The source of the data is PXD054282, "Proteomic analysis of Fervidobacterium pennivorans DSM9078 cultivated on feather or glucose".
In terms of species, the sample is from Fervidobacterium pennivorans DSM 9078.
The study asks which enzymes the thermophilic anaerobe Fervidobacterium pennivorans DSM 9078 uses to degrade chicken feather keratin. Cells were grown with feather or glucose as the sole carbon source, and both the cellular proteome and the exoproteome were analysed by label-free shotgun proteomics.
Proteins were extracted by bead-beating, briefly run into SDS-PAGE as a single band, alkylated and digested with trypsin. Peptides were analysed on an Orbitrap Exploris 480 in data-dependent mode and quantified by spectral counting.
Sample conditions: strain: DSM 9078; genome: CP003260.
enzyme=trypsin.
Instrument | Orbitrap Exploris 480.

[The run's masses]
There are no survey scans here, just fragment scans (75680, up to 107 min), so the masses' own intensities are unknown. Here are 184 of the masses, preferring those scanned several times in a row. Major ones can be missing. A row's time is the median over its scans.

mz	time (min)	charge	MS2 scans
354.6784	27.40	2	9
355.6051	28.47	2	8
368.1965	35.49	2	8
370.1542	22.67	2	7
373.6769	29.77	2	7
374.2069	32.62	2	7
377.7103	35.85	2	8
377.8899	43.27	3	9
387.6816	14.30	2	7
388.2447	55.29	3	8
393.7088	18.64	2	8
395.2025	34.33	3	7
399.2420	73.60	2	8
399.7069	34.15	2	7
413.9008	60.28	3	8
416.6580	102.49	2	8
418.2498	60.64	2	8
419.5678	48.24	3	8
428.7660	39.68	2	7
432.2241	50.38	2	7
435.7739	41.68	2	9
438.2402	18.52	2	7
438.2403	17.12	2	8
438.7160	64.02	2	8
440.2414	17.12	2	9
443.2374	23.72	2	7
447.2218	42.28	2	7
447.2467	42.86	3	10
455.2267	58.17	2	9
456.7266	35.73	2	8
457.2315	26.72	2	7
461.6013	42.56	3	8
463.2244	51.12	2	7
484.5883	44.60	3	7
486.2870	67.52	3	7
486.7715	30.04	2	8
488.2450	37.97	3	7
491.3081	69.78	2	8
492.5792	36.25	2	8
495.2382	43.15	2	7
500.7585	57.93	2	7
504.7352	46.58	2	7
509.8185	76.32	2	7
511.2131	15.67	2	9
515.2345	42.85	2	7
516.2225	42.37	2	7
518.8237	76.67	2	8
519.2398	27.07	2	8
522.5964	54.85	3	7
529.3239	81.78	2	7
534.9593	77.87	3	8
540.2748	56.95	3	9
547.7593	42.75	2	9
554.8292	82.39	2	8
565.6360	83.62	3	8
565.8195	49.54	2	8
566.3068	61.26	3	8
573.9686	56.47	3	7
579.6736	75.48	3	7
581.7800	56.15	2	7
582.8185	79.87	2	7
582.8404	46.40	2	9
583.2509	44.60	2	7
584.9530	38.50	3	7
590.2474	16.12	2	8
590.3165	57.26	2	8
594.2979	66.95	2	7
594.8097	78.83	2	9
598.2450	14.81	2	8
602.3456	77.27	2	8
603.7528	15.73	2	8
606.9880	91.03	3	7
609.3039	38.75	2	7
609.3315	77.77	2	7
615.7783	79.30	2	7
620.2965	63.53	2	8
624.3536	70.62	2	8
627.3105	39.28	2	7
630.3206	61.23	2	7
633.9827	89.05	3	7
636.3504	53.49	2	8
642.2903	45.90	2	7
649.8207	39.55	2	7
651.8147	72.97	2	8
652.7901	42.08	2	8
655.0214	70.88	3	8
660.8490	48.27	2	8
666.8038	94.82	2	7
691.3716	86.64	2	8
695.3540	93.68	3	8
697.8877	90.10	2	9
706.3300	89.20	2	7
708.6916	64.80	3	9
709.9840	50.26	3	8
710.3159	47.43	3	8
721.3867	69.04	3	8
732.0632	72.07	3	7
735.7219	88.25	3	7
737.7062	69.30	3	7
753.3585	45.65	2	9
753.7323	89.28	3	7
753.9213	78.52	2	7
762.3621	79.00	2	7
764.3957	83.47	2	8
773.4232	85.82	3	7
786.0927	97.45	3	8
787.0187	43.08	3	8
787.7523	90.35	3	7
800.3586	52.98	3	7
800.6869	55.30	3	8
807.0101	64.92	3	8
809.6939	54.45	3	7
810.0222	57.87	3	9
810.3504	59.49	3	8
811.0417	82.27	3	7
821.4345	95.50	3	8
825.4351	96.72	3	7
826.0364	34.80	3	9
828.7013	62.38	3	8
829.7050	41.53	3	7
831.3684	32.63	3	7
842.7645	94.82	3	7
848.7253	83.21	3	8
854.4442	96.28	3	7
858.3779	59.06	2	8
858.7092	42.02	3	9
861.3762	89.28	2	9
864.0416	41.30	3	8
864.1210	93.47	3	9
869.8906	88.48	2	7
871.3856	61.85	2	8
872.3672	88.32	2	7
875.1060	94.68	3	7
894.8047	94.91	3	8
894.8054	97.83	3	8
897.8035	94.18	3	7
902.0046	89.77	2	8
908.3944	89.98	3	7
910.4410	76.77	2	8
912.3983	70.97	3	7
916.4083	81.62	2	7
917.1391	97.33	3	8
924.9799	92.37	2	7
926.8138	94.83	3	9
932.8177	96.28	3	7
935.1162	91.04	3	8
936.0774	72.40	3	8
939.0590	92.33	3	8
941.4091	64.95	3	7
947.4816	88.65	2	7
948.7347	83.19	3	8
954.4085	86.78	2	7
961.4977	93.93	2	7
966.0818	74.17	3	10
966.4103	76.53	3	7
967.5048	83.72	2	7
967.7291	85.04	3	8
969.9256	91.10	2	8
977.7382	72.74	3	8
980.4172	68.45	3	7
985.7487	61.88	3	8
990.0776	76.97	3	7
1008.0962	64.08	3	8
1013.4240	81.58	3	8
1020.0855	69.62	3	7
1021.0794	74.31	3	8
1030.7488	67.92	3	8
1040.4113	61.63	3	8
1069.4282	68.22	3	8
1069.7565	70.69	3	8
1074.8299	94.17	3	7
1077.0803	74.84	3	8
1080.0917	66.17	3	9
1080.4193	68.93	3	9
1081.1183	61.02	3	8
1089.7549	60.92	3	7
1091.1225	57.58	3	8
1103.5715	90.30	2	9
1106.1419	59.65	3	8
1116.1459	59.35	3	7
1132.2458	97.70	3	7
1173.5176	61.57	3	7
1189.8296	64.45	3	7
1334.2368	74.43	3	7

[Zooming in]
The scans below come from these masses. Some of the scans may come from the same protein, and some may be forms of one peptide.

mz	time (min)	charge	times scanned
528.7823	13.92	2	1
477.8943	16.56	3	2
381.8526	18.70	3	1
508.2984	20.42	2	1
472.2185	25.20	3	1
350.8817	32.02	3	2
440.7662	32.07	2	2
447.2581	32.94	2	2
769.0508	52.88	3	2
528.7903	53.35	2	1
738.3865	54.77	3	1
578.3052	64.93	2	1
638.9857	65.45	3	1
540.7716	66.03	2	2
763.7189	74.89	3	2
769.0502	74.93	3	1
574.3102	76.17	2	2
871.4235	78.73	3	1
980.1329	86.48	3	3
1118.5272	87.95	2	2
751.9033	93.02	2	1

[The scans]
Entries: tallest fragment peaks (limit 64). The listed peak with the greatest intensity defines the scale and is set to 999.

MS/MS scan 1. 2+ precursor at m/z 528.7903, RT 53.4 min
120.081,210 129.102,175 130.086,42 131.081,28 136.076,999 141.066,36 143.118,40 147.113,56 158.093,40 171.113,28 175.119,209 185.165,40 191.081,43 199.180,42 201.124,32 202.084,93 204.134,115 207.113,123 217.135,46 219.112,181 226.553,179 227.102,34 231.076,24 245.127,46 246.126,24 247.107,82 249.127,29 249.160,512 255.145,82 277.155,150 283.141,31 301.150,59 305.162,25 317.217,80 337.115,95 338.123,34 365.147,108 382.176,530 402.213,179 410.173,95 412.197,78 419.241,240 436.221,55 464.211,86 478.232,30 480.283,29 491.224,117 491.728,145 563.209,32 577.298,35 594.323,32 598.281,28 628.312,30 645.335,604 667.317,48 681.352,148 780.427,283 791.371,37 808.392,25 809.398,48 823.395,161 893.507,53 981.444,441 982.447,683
Identified fragments: {"y1": 147.113, "y2": 204.134, "y3": 317.217, "y4": 480.283, "y5": 594.323, "y6": 681.352, "y7": 780.427, "y8": 893.507, "b2": 277.155, "b5": 577.298, "y1-H2O": 129.102, "y1-NH3": 130.086, "a2": 249.160, "VSN-H2O internal": 283.141, "VSN internal": 301.150, "SNY internal": 365.147, "VSNY internal": 464.211, "SNYI internal": 478.232, "Y immonium": 136.076}
Matches:
1) YLVSNYIGK (0.99)
Protein: Dipeptidase, putative (Ferpe_1227, H9UCS2)

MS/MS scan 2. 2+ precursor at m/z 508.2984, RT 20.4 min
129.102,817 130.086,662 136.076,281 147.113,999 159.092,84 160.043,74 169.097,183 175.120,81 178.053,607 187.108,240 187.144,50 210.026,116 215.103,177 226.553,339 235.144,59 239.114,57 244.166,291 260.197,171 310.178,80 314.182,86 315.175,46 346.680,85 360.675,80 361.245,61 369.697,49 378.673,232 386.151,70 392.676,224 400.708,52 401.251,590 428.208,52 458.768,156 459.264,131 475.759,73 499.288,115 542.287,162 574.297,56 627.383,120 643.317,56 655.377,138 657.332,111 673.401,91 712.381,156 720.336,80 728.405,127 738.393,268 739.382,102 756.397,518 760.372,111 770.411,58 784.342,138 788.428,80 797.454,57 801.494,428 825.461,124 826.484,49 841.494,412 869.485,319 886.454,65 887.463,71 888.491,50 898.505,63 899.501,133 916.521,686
Identified fragments: {"y1": 147.113, "y2": 260.197, "y3": 361.245, "y7": 801.494, "y7(2+)": 401.251, "y8": 916.521, "y8(2+)": 458.768, "b2": 215.103, "b7": 756.397, "b8": 869.485, "y1-H2O": 129.102, "y1-NH3": 130.086, "y8-H2O": 898.505, "y8-NH3": 899.501, "b7-H2O": 738.393, "b7-H2O(2+)": 369.697, "a2": 187.108, "a7": 728.405, "a8": 841.494}
Matches:
1) VDGNRITIK (0.95)
Protein: Dipeptidase, putative (Ferpe_1227, H9UCS2)

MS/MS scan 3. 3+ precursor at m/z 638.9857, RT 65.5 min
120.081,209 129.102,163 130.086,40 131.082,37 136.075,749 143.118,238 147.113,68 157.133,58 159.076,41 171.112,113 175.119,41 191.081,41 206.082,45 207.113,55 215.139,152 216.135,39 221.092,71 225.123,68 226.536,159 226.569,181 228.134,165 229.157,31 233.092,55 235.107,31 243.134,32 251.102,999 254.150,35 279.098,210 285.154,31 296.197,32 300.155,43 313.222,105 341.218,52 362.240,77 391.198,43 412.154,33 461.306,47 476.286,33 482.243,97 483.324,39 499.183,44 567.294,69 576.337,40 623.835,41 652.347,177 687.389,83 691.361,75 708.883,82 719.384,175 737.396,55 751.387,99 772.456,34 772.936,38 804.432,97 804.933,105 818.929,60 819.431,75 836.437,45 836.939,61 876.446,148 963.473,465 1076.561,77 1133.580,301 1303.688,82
Identified fragments: {"y1": 147.113, "y3": 362.240, "y4": 461.306, "y5": 576.337, "y6": 691.361, "y7": 819.431, "y8": 876.446, "y9": 963.473, "y9(2+)": 482.243, "y10": 1076.561, "y11": 1133.580, "y11(2+)": 567.294, "y12(2+)": 623.835, "y13": 1303.688, "y13(2+)": 652.347, "y14(2+)": 708.883, "y15(2+)": 737.396, "y16(2+)": 818.929, "b2": 279.098, "b4": 499.183, "y1-H2O": 129.102, "y1-NH3": 130.086, "a2": 251.102, "GI-CO internal": 143.118, "GI internal": 171.112, "SK internal": 216.135, "YG internal": 221.092, "GIG internal": 228.134, "GIGL internal": 341.218, "YGIG internal": 391.198, "Y immonium": 136.075}
Matches:
1) DYYGIGLGISGQDDVSKK (0.99)
Protein: Dipeptidase, putative (Ferpe_1227, H9UCS2)

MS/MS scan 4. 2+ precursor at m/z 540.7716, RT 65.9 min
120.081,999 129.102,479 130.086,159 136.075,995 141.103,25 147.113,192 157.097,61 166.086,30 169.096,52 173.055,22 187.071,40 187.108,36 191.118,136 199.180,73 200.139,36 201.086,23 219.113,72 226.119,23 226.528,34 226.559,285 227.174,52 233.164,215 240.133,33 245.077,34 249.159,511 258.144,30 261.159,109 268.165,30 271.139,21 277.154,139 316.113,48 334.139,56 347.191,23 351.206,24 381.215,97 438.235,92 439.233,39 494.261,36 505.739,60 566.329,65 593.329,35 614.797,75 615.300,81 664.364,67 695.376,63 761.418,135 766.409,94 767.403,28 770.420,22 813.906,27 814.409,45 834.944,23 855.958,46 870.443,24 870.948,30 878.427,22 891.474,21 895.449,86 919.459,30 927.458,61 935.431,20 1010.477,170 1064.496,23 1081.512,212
Identified fragments: {"y1": 147.113, "y3": 347.191, "y4": 494.261, "y5": 593.329, "y6": 664.364, "y7": 761.418, "y7(2+)": 381.215, "b2": 173.055, "y1-H2O": 129.102, "y1-NH3": 130.086, "y2-H2O": 258.144, "PAV internal": 268.165, "F immonium": 120.081}
Matches:
1) GDFPAVFAEK (0.95)
Protein: Dipeptidase, putative (Ferpe_1227, H9UCS2)

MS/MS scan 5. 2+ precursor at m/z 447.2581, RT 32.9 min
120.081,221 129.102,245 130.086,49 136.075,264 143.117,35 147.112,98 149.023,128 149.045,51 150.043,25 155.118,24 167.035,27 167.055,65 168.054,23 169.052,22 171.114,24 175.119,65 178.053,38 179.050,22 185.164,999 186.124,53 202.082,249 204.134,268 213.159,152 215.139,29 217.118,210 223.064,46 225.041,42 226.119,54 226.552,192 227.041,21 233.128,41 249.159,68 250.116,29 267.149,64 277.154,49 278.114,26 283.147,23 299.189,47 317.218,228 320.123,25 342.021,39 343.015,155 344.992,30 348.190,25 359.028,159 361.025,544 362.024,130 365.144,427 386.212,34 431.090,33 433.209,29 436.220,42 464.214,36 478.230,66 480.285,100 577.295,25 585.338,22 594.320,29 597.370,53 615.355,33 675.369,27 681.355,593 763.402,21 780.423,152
Compared with scan 1, this peptide measures about 163.06 Da lighter. Recurring here: scan 1's y1, y2, y3, y4, y5, y6 and y7.
Identified fragments: {"y1": 147.112, "y2": 204.134, "y3": 317.218, "y4": 480.285, "y5": 594.320, "y6": 681.355, "y7": 780.423, "b2": 213.159, "b5": 577.295, "y1-H2O": 129.102, "y1-NH3": 130.086, "y2-H2O": 186.124, "y7-NH3": 763.402, "a2": 185.164, "IG-CO internal": 143.117, "IG internal": 171.114, "SN internal": 202.082, "YI-CO internal": 249.159, "NY-CO internal": 250.116, "YI internal": 277.154, "NY internal": 278.114, "SNY internal": 365.144, "VSNY internal": 464.214, "SNYI internal": 478.230, "Y immonium": 136.075}
Matches:
1) LVSNYIGK (0.99)
Protein: Dipeptidase, putative (Ferpe_1227, H9UCS2)

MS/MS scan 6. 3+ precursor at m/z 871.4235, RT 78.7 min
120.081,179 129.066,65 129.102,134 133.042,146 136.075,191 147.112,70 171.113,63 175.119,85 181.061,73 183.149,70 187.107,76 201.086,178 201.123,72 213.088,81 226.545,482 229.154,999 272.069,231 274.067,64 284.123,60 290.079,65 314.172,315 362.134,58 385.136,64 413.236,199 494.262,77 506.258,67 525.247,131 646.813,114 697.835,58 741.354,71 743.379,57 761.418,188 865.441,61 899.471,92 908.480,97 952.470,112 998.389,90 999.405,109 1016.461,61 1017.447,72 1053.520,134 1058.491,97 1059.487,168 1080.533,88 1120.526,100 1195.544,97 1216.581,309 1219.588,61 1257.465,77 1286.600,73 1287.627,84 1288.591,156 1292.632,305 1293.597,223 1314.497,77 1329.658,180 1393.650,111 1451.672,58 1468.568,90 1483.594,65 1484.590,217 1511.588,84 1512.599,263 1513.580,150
Compared with scan 4, this peptide measures about 1531.72 Da heavier. The peaks in common include scan 4's y1, y4 and y7.
Identified fragments: {"y1": 147.112, "y4": 494.262, "y7": 761.418, "y8": 908.480, "y10": 1080.533, "y11": 1195.544, "y12": 1292.632, "y12(2+)": 646.813, "y13": 1393.650, "b4": 506.258, "b9(2+)": 525.247, "b10": 1120.526, "b11": 1219.588, "y1-H2O": 129.102, "PDA internal": 284.123, "PDGD internal": 385.136, "F immonium": 120.081, "Y immonium": 136.075}
Matches:
1) FTKEPYPDAAVTPDGDFPAVFAEK (0.90)
Protein: Dipeptidase, putative (Ferpe_1227, H9UCS2)

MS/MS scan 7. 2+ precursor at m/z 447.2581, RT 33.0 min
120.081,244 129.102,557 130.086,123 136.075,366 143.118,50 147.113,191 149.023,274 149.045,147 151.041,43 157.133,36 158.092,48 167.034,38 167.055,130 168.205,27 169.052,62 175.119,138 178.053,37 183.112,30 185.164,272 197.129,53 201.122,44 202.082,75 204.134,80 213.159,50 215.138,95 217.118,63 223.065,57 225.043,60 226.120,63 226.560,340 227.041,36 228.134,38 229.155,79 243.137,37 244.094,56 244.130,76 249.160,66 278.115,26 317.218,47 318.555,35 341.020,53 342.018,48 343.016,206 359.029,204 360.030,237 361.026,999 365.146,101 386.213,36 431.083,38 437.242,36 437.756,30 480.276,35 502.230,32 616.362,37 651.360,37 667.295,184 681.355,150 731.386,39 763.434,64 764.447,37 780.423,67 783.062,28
Same precursor as scan 5 and at about the same time. Shared peaks include scan 5's b2, y1, y2, y3, y4, y6 and y7.
Identified fragments: {"y1": 147.113, "y2": 204.134, "y3": 317.218, "y4": 480.276, "y6": 681.355, "y7": 780.423, "b2": 213.159, "y1-H2O": 129.102, "y1-NH3": 130.086, "a2": 185.164, "Y immonium": 136.075}
Matches:
1) LVSNYIGK (0.90)
Protein: Dipeptidase, putative (Ferpe_1227, H9UCS2)

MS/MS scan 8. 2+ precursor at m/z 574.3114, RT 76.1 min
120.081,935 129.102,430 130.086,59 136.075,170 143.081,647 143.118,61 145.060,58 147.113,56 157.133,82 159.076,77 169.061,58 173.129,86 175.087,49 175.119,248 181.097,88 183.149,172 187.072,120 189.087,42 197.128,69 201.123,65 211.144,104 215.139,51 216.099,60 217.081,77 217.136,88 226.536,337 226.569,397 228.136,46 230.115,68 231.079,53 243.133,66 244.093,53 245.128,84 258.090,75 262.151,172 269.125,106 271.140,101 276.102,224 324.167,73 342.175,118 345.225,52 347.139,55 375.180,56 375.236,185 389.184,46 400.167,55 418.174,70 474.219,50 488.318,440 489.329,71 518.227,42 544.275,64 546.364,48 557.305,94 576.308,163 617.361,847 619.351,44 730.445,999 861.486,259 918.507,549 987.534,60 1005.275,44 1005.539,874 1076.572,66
Identified fragments: {"y1": 175.119, "y2": 262.151, "y3": 375.236, "y4": 488.318, "y5": 617.361, "y6": 730.445, "y7": 861.486, "y8": 918.507, "y9": 1005.539, "y10": 1076.572, "b2": 143.081, "b3": 230.115, "b5": 418.174, "y9-H2O": 987.534, "b4-H2O": 269.125, "b5-H2O": 400.167, "SG internal": 145.060, "AS internal": 159.076, "LS-CO internal": 173.129, "LS internal": 201.123, "LE-CO internal": 215.139, "ASG internal": 216.099, "LE internal": 243.133, "SGM-H2O internal": 258.090, "SGM internal": 276.102, "ASGM internal": 347.139, "SGML internal": 389.184}
Matches:
1) AASGMLELLSR (0.99)
Protein: Dipeptidase, putative (Ferpe_1227, H9UCS2)

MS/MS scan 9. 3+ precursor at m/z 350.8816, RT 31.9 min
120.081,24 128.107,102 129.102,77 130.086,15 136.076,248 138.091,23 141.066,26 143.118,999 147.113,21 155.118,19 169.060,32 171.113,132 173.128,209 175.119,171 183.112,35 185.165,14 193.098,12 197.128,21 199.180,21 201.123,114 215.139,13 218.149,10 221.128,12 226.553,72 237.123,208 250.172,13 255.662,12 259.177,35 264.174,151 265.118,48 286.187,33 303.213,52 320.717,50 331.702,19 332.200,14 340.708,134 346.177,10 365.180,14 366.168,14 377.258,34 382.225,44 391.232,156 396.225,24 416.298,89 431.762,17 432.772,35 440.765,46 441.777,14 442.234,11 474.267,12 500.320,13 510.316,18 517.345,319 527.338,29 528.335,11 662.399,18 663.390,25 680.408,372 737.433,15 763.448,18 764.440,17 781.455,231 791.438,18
Identified fragments: {"y1": 175.119, "y2": 303.213, "y3": 416.298, "y4": 517.345, "y4(2+)": 259.177, "y5": 680.408, "y5(2+)": 340.708, "y6": 781.455, "y6(2+)": 391.232, "y7(2+)": 440.765, "b2": 171.113, "y2-NH3": 286.187, "y4-NH3": 500.320, "y4-H2O(2+)": 250.172, "y5-H2O": 662.399, "y5-H2O(2+)": 331.702, "y6-H2O": 763.448, "y6-H2O(2+)": 382.225, "y7-H2O(2+)": 431.762, "a2": 143.118, "VT-CO internal": 173.128, "VT-H2O internal": 183.112, "TI-H2O internal": 197.128, "VT internal": 201.123, "TI internal": 215.139, "TY-CO internal": 237.123, "TY internal": 265.118, "TYT internal": 366.168, "Y immonium": 136.076}
Matches:
1) GIVTYTIKR (0.99)
Protein: Dipeptidase, putative (Ferpe_1227, H9UCS2)

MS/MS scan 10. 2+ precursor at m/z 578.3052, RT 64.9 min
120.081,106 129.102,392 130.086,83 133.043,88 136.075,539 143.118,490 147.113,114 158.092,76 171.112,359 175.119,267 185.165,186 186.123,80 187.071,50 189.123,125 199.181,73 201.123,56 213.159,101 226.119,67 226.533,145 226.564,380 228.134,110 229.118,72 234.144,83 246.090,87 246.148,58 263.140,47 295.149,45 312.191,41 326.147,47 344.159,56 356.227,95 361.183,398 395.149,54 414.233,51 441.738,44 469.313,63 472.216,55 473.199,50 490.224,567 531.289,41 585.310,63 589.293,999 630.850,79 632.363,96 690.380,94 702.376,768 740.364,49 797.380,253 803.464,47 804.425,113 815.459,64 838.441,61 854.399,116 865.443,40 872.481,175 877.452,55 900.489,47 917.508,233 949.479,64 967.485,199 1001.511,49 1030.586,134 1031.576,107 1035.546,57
Identified fragments: {"y2": 189.123, "b2": 171.112, "b4": 414.233, "b6": 740.364, "b7": 797.380, "b9": 967.485, "y3-H2O": 228.134, "b9-H2O": 949.479, "a2": 143.118, "Y immonium": 136.075}
Matches:
1) LGKDYYGIGLG (0.85)
2) something else (0.15)
Protein: Dipeptidase, putative (Ferpe_1227, H9UCS2)

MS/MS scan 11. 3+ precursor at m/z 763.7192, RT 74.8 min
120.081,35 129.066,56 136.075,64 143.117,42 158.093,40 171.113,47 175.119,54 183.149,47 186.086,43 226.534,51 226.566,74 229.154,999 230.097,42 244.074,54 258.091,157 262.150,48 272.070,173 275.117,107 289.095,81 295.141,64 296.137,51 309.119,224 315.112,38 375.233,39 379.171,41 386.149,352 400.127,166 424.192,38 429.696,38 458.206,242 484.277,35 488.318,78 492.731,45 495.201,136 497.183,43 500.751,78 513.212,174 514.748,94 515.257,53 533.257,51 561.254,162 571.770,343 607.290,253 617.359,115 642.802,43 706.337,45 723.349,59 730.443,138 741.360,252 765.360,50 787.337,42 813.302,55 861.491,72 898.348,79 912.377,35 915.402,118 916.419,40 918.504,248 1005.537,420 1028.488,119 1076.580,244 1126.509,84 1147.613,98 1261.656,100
Against scan 8, the neutral mass is about 1141.53 Da heavier. Shared peaks include scan 8's y3, y4, y5, y6, y7, y8, y9 and y10.
Identified fragments: {"y1": 175.119, "y2": 262.150, "y3": 375.233, "y4": 488.318, "y5": 617.359, "y6": 730.443, "y7": 861.491, "y8": 918.504, "y9": 1005.537, "y10": 1076.580, "y11": 1147.613, "y12": 1261.656, "b3": 296.137, "b5": 424.192, "b6": 561.254, "b8": 787.337, "b9(2+)": 429.696, "b10": 915.402, "b10(2+)": 458.206, "b11": 1028.488, "b11(2+)": 514.748, "b12(2+)": 571.770, "b13(2+)": 607.290, "b14(2+)": 642.802, "y1-NH3": 158.093, "a6": 533.257, "GA internal": 129.066, "GI-CO internal": 143.117, "GI internal": 171.113, "NA internal": 186.086}
Matches:
1) SAHGAHPEAGINAASGMLELLSR (0.99)
Protein: Dipeptidase, putative (Ferpe_1227, H9UCS2)

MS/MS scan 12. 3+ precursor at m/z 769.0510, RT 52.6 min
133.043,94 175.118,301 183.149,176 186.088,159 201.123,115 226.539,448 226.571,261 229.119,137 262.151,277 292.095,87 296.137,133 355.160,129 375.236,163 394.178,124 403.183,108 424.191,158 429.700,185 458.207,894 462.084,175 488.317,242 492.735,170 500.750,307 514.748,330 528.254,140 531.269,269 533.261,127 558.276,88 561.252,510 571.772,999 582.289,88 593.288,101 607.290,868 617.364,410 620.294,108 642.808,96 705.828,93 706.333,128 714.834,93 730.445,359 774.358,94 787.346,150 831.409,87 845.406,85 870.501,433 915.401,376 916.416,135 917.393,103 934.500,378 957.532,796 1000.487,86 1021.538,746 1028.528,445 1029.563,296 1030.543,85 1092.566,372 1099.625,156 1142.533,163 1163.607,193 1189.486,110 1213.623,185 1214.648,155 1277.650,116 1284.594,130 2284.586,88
Against scan 11, the neutral mass is about 16.00 Da heavier. Recurring here: scan 11's b13(2+), b14(2+), y1, y2, y3, y4, y5 and y6. Shifted by that mass: scan 11's y8 to 934.500, y9 to 1021.538, y10 to 1092.566, y11 to 1163.607, y12 to 1277.650.
Identified fragments: {"y1": 175.118, "y2": 262.151, "y3": 375.236, "y4": 488.317, "y5": 617.364, "y6": 730.445, "y8": 934.500, "y9": 1021.538, "y10": 1092.566, "y11": 1163.607, "y12": 1277.650, "b3": 296.137, "b5": 424.191, "b6": 561.252, "b8": 787.346, "b8(2+)": 394.178, "b9(2+)": 429.700, "b10": 915.401, "b10(2+)": 458.207, "b11(2+)": 514.748, "b12": 1142.533, "b12(2+)": 571.772, "b13(2+)": 607.290, "b14": 1284.594, "b14(2+)": 642.808, "b16(2+)": 714.834, "y8-CH4SO": 870.501, "y9-CH4SO": 957.532, "b16-H2O(2+)": 705.828, "b16-NH3(2+)": 706.333, "a6": 533.261, "NA internal": 186.088, "LS internal": 201.123, "SGM[Oxidation] internal": 292.095, "PEAG internal": 355.160, "HGAH internal": 403.183, "PEAGIN internal": 582.289}
Matches:
1) SAHGAHPEAGINAASGM[Oxidation]LELLSR (0.99)
Protein: Dipeptidase, putative (Ferpe_1227, H9UCS2)

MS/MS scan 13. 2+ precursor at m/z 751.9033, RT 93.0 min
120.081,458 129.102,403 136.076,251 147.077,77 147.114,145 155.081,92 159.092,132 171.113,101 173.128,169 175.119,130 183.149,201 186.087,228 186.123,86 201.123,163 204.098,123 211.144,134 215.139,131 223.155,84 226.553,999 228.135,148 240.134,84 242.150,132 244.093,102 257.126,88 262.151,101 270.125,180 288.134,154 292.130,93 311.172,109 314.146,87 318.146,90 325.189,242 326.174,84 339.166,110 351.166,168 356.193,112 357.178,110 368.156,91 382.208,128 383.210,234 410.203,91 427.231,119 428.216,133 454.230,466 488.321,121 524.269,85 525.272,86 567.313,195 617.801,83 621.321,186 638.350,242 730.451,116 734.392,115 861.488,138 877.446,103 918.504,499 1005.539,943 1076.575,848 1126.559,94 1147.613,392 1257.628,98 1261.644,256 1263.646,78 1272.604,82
Compared with scan 8, the neutral mass is about 355.18 Da heavier. Recurring here: scan 8's y1, y2, y4, y6, y7, y8, y9 and y10.
Identified fragments: {"y1": 175.119, "y2": 262.151, "y4": 488.321, "y6": 730.451, "y7": 861.488, "y8": 918.504, "y9": 1005.539, "y10": 1076.575, "y11": 1147.613, "y12": 1261.644, "b3": 242.150, "b4": 356.193, "b5": 427.231, "b4-NH3": 339.166, "b5-NH3": 410.203, "NAA internal": 257.126}
Matches:
1) AGINAASGMLELLSR (0.99)
Protein: Dipeptidase, putative (Ferpe_1227, H9UCS2)

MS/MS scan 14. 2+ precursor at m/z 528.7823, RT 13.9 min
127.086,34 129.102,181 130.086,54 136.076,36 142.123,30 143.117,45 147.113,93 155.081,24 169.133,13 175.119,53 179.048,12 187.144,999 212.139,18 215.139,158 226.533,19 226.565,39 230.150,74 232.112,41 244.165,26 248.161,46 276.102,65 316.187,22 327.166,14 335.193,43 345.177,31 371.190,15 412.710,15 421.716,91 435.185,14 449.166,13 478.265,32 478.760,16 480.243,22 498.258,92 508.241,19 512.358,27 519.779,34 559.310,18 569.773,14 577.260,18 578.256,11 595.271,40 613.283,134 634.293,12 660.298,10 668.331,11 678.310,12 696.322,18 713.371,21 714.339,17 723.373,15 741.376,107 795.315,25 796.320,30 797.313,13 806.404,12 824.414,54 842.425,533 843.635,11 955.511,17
Identified fragments: {"y1": 147.113, "y2": 248.161, "y3": 335.193, "y4": 498.258, "y5": 613.283, "y6": 741.376, "y6(2+)": 371.190, "y7": 842.425, "y7(2+)": 421.716, "y8": 955.511, "b2": 215.139, "b3": 316.187, "b5": 559.310, "y1-H2O": 129.102, "y1-NH3": 130.086, "y2-H2O": 230.150, "y4-H2O": 480.243, "y5-H2O": 595.271, "y6-H2O": 723.373, "y7-H2O": 824.414, "y7-H2O(2+)": 412.710, "a2": 187.144, "parent-H2O(2+)": 519.779, "TKD-H2O internal": 327.166, "TKD internal": 345.177, "TKDY internal": 508.241, "Y immonium": 136.076}
Matches:
1) TITKDYSTK (0.99)
Protein: Dipeptidase, putative (Ferpe_1227, H9UCS2)

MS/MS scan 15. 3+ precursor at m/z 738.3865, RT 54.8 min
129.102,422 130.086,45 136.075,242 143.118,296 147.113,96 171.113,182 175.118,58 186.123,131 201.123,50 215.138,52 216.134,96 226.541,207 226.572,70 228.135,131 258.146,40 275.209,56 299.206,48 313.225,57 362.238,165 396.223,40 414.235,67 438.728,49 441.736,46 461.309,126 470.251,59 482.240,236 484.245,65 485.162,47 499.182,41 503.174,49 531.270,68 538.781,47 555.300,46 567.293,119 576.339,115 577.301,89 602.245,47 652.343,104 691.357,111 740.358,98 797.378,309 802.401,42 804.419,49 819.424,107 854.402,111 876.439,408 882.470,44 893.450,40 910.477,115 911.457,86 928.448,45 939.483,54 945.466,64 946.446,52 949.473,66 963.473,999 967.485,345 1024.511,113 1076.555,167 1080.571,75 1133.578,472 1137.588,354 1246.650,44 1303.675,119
Relative to scan 3, this peptide measures about 298.20 Da heavier. Shared peaks include scan 3's y8, y9, y9(2+), y10, y11, y11(2+), y13 and y13(2+). Shifted by that mass: that scan's b2 to 577.301 (b5 here), b4 to 797.378 (b7 here).
Identified fragments: {"y1": 147.113, "y2": 275.209, "y3": 362.238, "y4": 461.309, "y5": 576.339, "y6": 691.357, "y7": 819.424, "y8": 876.439, "y8(2+)": 438.728, "y9": 963.473, "y9(2+)": 482.240, "y10": 1076.555, "y10(2+)": 538.781, "y11": 1133.578, "y11(2+)": 567.293, "y12": 1246.650, "y13": 1303.675, "y13(2+)": 652.343, "b2": 171.113, "b3": 299.206, "b4": 414.235, "b5": 577.301, "b6": 740.358, "b7": 797.378, "b8": 910.477, "b9": 967.485, "b9(2+)": 484.245, "b10": 1080.571, "b11": 1137.588, "y1-H2O": 129.102, "y1-NH3": 130.086, "y7-NH3": 802.401, "y9-H2O": 945.466, "y9-NH3": 946.446, "b4-H2O": 396.223, "b8-NH3": 893.450, "b9-H2O": 949.473, "a2": 143.118, "a8": 882.470, "GK internal": 186.123, "IS internal": 201.123, "SK internal": 216.134, "GIG internal": 228.135, "GIS internal": 258.146, "DYYG internal": 499.182, "Y immonium": 136.075}
Matches:
1) LGKDYYGIGLGISGQDDVSKK (0.99)
Protein: Dipeptidase, putative (Ferpe_1227, H9UCS2)

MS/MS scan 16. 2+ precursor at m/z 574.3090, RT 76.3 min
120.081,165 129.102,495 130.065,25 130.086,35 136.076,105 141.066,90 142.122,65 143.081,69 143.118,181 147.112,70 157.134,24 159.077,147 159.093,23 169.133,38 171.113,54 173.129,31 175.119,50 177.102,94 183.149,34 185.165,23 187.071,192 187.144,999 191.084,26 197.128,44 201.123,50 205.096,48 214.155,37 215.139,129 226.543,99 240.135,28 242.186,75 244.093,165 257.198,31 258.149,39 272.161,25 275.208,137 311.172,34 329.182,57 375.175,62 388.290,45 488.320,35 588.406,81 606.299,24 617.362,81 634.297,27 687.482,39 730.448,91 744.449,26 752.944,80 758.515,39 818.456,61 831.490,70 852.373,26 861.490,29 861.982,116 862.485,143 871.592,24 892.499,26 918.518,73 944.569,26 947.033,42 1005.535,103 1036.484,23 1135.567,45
Same precursor as scan 8 and at about the same time. The peaks in common include scan 8's b2, y1, y4, y5, y6, y7, y8 and y9.
Identified fragments: {"y1": 175.119, "y4": 488.320, "y5": 617.362, "y6": 730.448, "y7": 861.490, "y8": 918.518, "y9": 1005.535, "b2": 143.081}
Matches:
1) AASGMLELLSR (0.90)
Protein: Dipeptidase, putative (Ferpe_1227, H9UCS2)

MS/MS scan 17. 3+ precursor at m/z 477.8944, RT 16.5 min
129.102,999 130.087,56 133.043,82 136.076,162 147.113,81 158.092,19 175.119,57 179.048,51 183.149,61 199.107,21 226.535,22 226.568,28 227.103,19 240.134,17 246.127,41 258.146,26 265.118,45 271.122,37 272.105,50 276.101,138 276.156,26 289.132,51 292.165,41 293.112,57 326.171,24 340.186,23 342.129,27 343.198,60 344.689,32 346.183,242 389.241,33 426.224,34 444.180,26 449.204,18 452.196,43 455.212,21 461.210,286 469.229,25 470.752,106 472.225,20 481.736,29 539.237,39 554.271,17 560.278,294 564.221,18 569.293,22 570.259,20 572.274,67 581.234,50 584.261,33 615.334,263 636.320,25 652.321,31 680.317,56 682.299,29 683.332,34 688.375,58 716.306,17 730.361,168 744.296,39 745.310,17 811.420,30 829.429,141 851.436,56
Identified fragments: {"y1": 175.119, "y3": 346.183, "y4": 461.210, "y5": 560.278, "y6": 688.375, "y6(2+)": 344.689, "y7": 851.436, "y7(2+)": 426.224, "y9(2+)": 572.274, "y10(2+)": 636.320, "b2": 289.132, "b3": 452.196, "b4": 581.234, "b5": 744.296, "y1-NH3": 158.092, "y4-NH3": 444.180, "y8-H2O(2+)": 481.736, "b2-H2O": 271.122, "b2-NH3": 272.105, "a1": 133.043, "a5": 716.306, "parent-NH3(3+)": 472.225, "KVD internal": 343.198, "Y immonium": 136.076}
Matches:
1) C[Carbamidomethyl]KYEYKVDGNR (0.99)
Protein: Dipeptidase, putative (Ferpe_1227, H9UCS2)

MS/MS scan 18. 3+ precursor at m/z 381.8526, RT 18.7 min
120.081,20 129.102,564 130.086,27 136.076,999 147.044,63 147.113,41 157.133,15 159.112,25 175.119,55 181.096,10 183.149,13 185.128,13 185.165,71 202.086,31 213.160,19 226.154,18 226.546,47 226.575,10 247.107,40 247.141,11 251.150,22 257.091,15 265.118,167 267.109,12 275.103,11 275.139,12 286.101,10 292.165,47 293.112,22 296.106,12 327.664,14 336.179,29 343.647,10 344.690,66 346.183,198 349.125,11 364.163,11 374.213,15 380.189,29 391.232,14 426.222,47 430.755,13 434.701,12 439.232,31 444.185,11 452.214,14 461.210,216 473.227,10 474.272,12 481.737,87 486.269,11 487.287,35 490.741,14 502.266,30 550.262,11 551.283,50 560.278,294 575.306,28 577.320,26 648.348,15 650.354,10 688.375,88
Against scan 17, the neutral mass is about 288.13 Da lighter. Shared peaks include scan 17's y1, y3, y4, y5, y6, y6(2+) and y7(2+). Shifted by that mass: scan 17's b4 to 293.112 (b2 here).
Identified fragments: {"y1": 175.119, "y3": 346.183, "y4": 461.210, "y5": 560.278, "y6": 688.375, "y6(2+)": 344.690, "y7(2+)": 426.222, "y8(2+)": 490.741, "b2": 293.112, "y4-NH3": 444.185, "y6-NH3(2+)": 336.179, "y8-H2O(2+)": 481.737, "b2-H2O": 275.103, "a2": 265.118, "YK internal": 292.165, "YKV internal": 391.232, "Y immonium": 136.076}
Matches:
1) YEYKVDGNR (0.99)
Protein: Dipeptidase, putative (Ferpe_1227, H9UCS2)

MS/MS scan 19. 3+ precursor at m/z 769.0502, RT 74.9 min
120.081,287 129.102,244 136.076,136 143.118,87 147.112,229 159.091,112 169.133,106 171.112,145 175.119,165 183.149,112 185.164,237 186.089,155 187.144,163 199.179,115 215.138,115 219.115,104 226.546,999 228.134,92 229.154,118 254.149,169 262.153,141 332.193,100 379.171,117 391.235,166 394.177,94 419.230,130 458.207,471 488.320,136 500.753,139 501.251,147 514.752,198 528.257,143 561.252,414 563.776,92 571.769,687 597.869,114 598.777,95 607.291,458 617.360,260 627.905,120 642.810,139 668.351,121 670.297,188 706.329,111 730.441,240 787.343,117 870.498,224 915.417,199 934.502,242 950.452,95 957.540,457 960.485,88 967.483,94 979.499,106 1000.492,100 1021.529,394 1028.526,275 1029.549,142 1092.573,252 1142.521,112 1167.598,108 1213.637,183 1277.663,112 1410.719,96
The same precursor as scan 12, but 22 min later. Recurring here: that scan's y2, y4, y5, y6, y8, y9, y10 and y12.
Identified fragments: {"y1": 175.119, "y2": 262.153, "y4": 488.320, "y5": 617.360, "y6": 730.441, "y8": 934.502, "y9": 1021.529, "y10": 1092.573, "y12": 1277.663, "b6": 561.252, "b8": 787.343, "b8(2+)": 394.177, "b10": 915.417, "b10(2+)": 458.207, "b11(2+)": 514.752, "b12": 1142.521, "b12(2+)": 571.769, "b13(2+)": 607.291, "b14(2+)": 642.810, "y8-CH4SO": 870.498, "y9-CH4SO": 957.540, "b13-NH3(2+)": 598.777, "b16-NH3(2+)": 706.329, "GI-CO internal": 143.118, "GI internal": 171.112, "NA internal": 186.089, "IN internal": 228.134}
Matches:
1) SAHGAHPEAGINAASGM[Oxidation]LELLSR (0.99)
Protein: Dipeptidase, putative (Ferpe_1227, H9UCS2)

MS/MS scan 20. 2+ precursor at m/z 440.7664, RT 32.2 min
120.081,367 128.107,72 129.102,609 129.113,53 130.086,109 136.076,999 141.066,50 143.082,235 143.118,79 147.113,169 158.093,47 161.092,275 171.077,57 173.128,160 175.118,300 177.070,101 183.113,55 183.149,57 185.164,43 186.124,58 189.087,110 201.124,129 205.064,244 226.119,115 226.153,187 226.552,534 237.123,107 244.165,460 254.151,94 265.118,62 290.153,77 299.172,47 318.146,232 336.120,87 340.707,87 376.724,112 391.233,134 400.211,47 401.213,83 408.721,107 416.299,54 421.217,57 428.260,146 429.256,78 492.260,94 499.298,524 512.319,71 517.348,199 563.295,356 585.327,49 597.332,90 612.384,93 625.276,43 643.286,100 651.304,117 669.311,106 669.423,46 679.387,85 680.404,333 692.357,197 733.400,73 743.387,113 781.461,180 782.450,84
Against scan 9, the neutral mass is about 170.10 Da lighter. The peaks in common include that scan's y1, y3, y4, y5, y5(2+), y6 and y6(2+).
Identified fragments: {"y1": 175.118, "y3": 416.299, "y4": 517.348, "y5": 680.404, "y5(2+)": 340.707, "y6": 781.461, "y6(2+)": 391.233, "b2": 201.124, "y1-NH3": 158.093, "b2-H2O": 183.113, "a2": 173.128, "R immonium": 129.113, "Y immonium": 136.076}
Matches:
1) VTYTIKR (0.95)
Protein: Dipeptidase, putative (Ferpe_1227, H9UCS2)

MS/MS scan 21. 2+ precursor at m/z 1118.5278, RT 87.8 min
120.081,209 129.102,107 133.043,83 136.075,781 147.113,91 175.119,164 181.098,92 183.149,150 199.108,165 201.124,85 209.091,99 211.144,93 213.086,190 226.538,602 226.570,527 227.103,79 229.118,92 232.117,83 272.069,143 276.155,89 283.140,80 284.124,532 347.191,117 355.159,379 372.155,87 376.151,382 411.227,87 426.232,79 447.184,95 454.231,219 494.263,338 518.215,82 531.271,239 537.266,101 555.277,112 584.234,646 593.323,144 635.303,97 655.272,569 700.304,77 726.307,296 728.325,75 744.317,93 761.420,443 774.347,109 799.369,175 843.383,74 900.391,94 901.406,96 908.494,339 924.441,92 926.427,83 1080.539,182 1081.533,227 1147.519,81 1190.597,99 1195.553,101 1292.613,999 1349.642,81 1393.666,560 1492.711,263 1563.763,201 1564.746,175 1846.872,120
Against scan 6, the neutral mass is about 376.21 Da lighter. Shared peaks include scan 6's y1, y4, y7, y8, y10, y11, y12 and y13. Moved by the same mass: that scan's b10 to 744.317 (b7 here), b11 to 843.383 (b8 here).
Identified fragments: {"y1": 147.113, "y2": 276.155, "y3": 347.191, "y4": 494.263, "y5": 593.323, "y7": 761.420, "y8": 908.494, "y10": 1080.539, "y11": 1195.553, "y12": 1292.613, "y13": 1393.666, "y14": 1492.711, "y15": 1563.763, "y18": 1846.872, "b2": 227.103, "b7": 744.317, "b8": 843.383, "y1-H2O": 129.102, "b2-H2O": 209.091, "b3-H2O": 372.155, "b5-H2O": 584.234, "b6-H2O": 655.272, "b7-H2O": 726.307, "b9-H2O": 926.427, "a2": 199.108, "VT internal": 201.124, "PD internal": 213.086, "PDA internal": 284.124, "PDAA internal": 355.159, "YPD internal": 376.151, "YPDA internal": 447.184, "PDAAV internal": 454.231, "PDAAVT internal": 555.277, "F immonium": 120.081, "Y immonium": 136.075, "y10+i": 1081.533}
Matches:
1) EPYPDAAVTPDGDFPAVFAEK (0.99)
Protein: Dipeptidase, putative (Ferpe_1227, H9UCS2)

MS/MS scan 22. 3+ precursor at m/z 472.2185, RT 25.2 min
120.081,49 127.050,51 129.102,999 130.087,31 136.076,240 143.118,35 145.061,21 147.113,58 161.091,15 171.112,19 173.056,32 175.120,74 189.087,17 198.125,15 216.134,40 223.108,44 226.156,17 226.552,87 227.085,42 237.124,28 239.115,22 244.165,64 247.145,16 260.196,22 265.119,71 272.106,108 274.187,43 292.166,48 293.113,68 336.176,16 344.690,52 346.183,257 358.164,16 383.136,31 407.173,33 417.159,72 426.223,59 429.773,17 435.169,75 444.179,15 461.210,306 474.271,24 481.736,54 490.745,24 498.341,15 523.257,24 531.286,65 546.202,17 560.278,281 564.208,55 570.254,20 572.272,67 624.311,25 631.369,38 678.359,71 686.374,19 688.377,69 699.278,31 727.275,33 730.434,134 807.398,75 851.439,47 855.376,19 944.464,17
Compared with scan 17, this peptide measures about 17.03 Da lighter. Recurring here: scan 17's y3, y4, y5, y6, y6(2+), y7, y7(2+) and y9(2+). Moved by the same mass: that scan's b2 to 272.106, b3 to 435.169, b4 to 564.208, b5 to 727.275.
Identified fragments: {"y1": 175.120, "y3": 346.183, "y4": 461.210, "y5": 560.278, "y6": 688.377, "y6(2+)": 344.690, "y7": 851.439, "y7(2+)": 426.223, "y8(2+)": 490.745, "y9(2+)": 572.272, "b2": 272.106, "b3": 435.169, "b4": 564.208, "b5": 727.275, "b6": 855.376, "y4-NH3": 444.179, "y6-NH3(2+)": 336.176, "y8-H2O(2+)": 481.736, "b3-H2O": 417.159, "b4-H2O": 546.202, "a3": 407.173, "a5": 699.278, "DG-CO internal": 145.061, "DG internal": 173.056, "YE-CO internal": 265.119, "KY internal": 292.166, "YE internal": 293.113, "Y immonium": 136.076}
Matches:
1) C[Pyro-carbamidomethyl]KYEYKVDGNR (0.75)
2) something else (0.25)
Protein: Dipeptidase, putative (Ferpe_1227, H9UCS2), if the peptide is right

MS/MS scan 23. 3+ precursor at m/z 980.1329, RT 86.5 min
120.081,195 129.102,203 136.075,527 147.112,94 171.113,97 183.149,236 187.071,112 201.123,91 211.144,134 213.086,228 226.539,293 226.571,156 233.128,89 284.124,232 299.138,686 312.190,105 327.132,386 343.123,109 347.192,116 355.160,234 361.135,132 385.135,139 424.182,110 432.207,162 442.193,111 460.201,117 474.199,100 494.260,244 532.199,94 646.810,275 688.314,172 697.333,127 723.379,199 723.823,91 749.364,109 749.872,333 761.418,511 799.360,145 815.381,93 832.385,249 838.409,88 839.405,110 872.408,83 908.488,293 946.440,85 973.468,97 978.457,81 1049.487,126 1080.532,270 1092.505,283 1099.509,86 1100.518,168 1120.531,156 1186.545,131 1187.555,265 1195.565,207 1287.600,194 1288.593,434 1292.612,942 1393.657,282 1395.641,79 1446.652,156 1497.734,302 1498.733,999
Compared with scan 6, this peptide measures about 326.13 Da heavier. Recurring here: that scan's y4, y7, y8, y10, y11, y12, y12(2+) and y13. Shifted by that mass, divided by the ion's charge: that scan's b4 to 832.385 (b6 here), b9(2+) to 688.314 (b11(2+) here), b10 to 1446.652 (b12 here).
Identified fragments: {"y1": 147.112, "y3": 347.192, "y4": 494.260, "y7": 761.418, "y8": 908.488, "y10": 1080.532, "y11": 1195.565, "y12": 1292.612, "y12(2+)": 646.810, "y13": 1393.657, "y13(2+)": 697.333, "b2": 327.132, "b3": 474.199, "b6": 832.385, "b8": 1092.505, "b11(2+)": 688.314, "b12": 1446.652, "b12(2+)": 723.823, "b15(2+)": 872.408, "y1-H2O": 129.102, "b14-NH3(2+)": 815.381, "b23-H2O(2+)": 1287.600, "a2": 299.138, "AV internal": 171.113, "DA internal": 187.071, "VT internal": 201.123, "PD internal": 213.086, "PDA internal": 284.124, "PDAA internal": 355.160, "PDGD internal": 385.135, "PDGDF internal": 532.199, "F immonium": 120.081, "Y immonium": 136.075}
Matches:
1) YYFTKEPYPDAAVTPDGDFPAVFAEK (0.99)
Protein: Dipeptidase, putative (Ferpe_1227, H9UCS2)

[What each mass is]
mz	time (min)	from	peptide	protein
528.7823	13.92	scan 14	TITKDYSTK	Dipeptidase, putative (H9UCS2)
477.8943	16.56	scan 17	C[Carbamidomethyl]KYEYKVDGNR	Dipeptidase, putative (H9UCS2)
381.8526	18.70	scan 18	YEYKVDGNR	Dipeptidase, putative (H9UCS2)
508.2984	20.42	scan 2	VDGNRITIK	Dipeptidase, putative (H9UCS2)
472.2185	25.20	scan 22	C[Pyro-carbamidomethyl]KYEYKVDGNR (uncertain)	Dipeptidase, putative (H9UCS2), if the peptide is right
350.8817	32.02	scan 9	GIVTYTIKR	Dipeptidase, putative (H9UCS2)
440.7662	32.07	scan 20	VTYTIKR	Dipeptidase, putative (H9UCS2)
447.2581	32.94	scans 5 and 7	LVSNYIGK	Dipeptidase, putative (H9UCS2)
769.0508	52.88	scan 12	SAHGAHPEAGINAASGM[Oxidation]LELLSR	Dipeptidase, putative (H9UCS2)
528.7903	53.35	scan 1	YLVSNYIGK	Dipeptidase, putative (H9UCS2)
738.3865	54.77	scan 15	LGKDYYGIGLGISGQDDVSKK	Dipeptidase, putative (H9UCS2)
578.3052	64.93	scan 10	LGKDYYGIGLG	Dipeptidase, putative (H9UCS2)
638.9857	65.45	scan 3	DYYGIGLGISGQDDVSKK	Dipeptidase, putative (H9UCS2)
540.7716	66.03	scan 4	GDFPAVFAEK	Dipeptidase, putative (H9UCS2)
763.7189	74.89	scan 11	SAHGAHPEAGINAASGMLELLSR	Dipeptidase, putative (H9UCS2)
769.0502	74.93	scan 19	SAHGAHPEAGINAASGM[Oxidation]LELLSR	Dipeptidase, putative (H9UCS2)
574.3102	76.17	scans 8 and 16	AASGMLELLSR	Dipeptidase, putative (H9UCS2)
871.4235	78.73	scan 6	FTKEPYPDAAVTPDGDFPAVFAEK	Dipeptidase, putative (H9UCS2)
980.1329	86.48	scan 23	YYFTKEPYPDAAVTPDGDFPAVFAEK	Dipeptidase, putative (H9UCS2)
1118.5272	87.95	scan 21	EPYPDAAVTPDGDFPAVFAEK	Dipeptidase, putative (H9UCS2)
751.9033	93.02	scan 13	AGINAASGMLELLSR	Dipeptidase, putative (H9UCS2)

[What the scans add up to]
- Scans 1, 2, 3, 4, 5, 6, 7, 8, 9, 10, 11, 12, 13, 14, 15, 16, 17, 18, 19, 20, 21 and 23: 18 peptides of Dipeptidase, putative (Ferpe_1227, H9UCS2). These scans cover residues 164-207, 238-261, 266-288 and 305-325 of its 463 residues. Scan 22 may belong here too.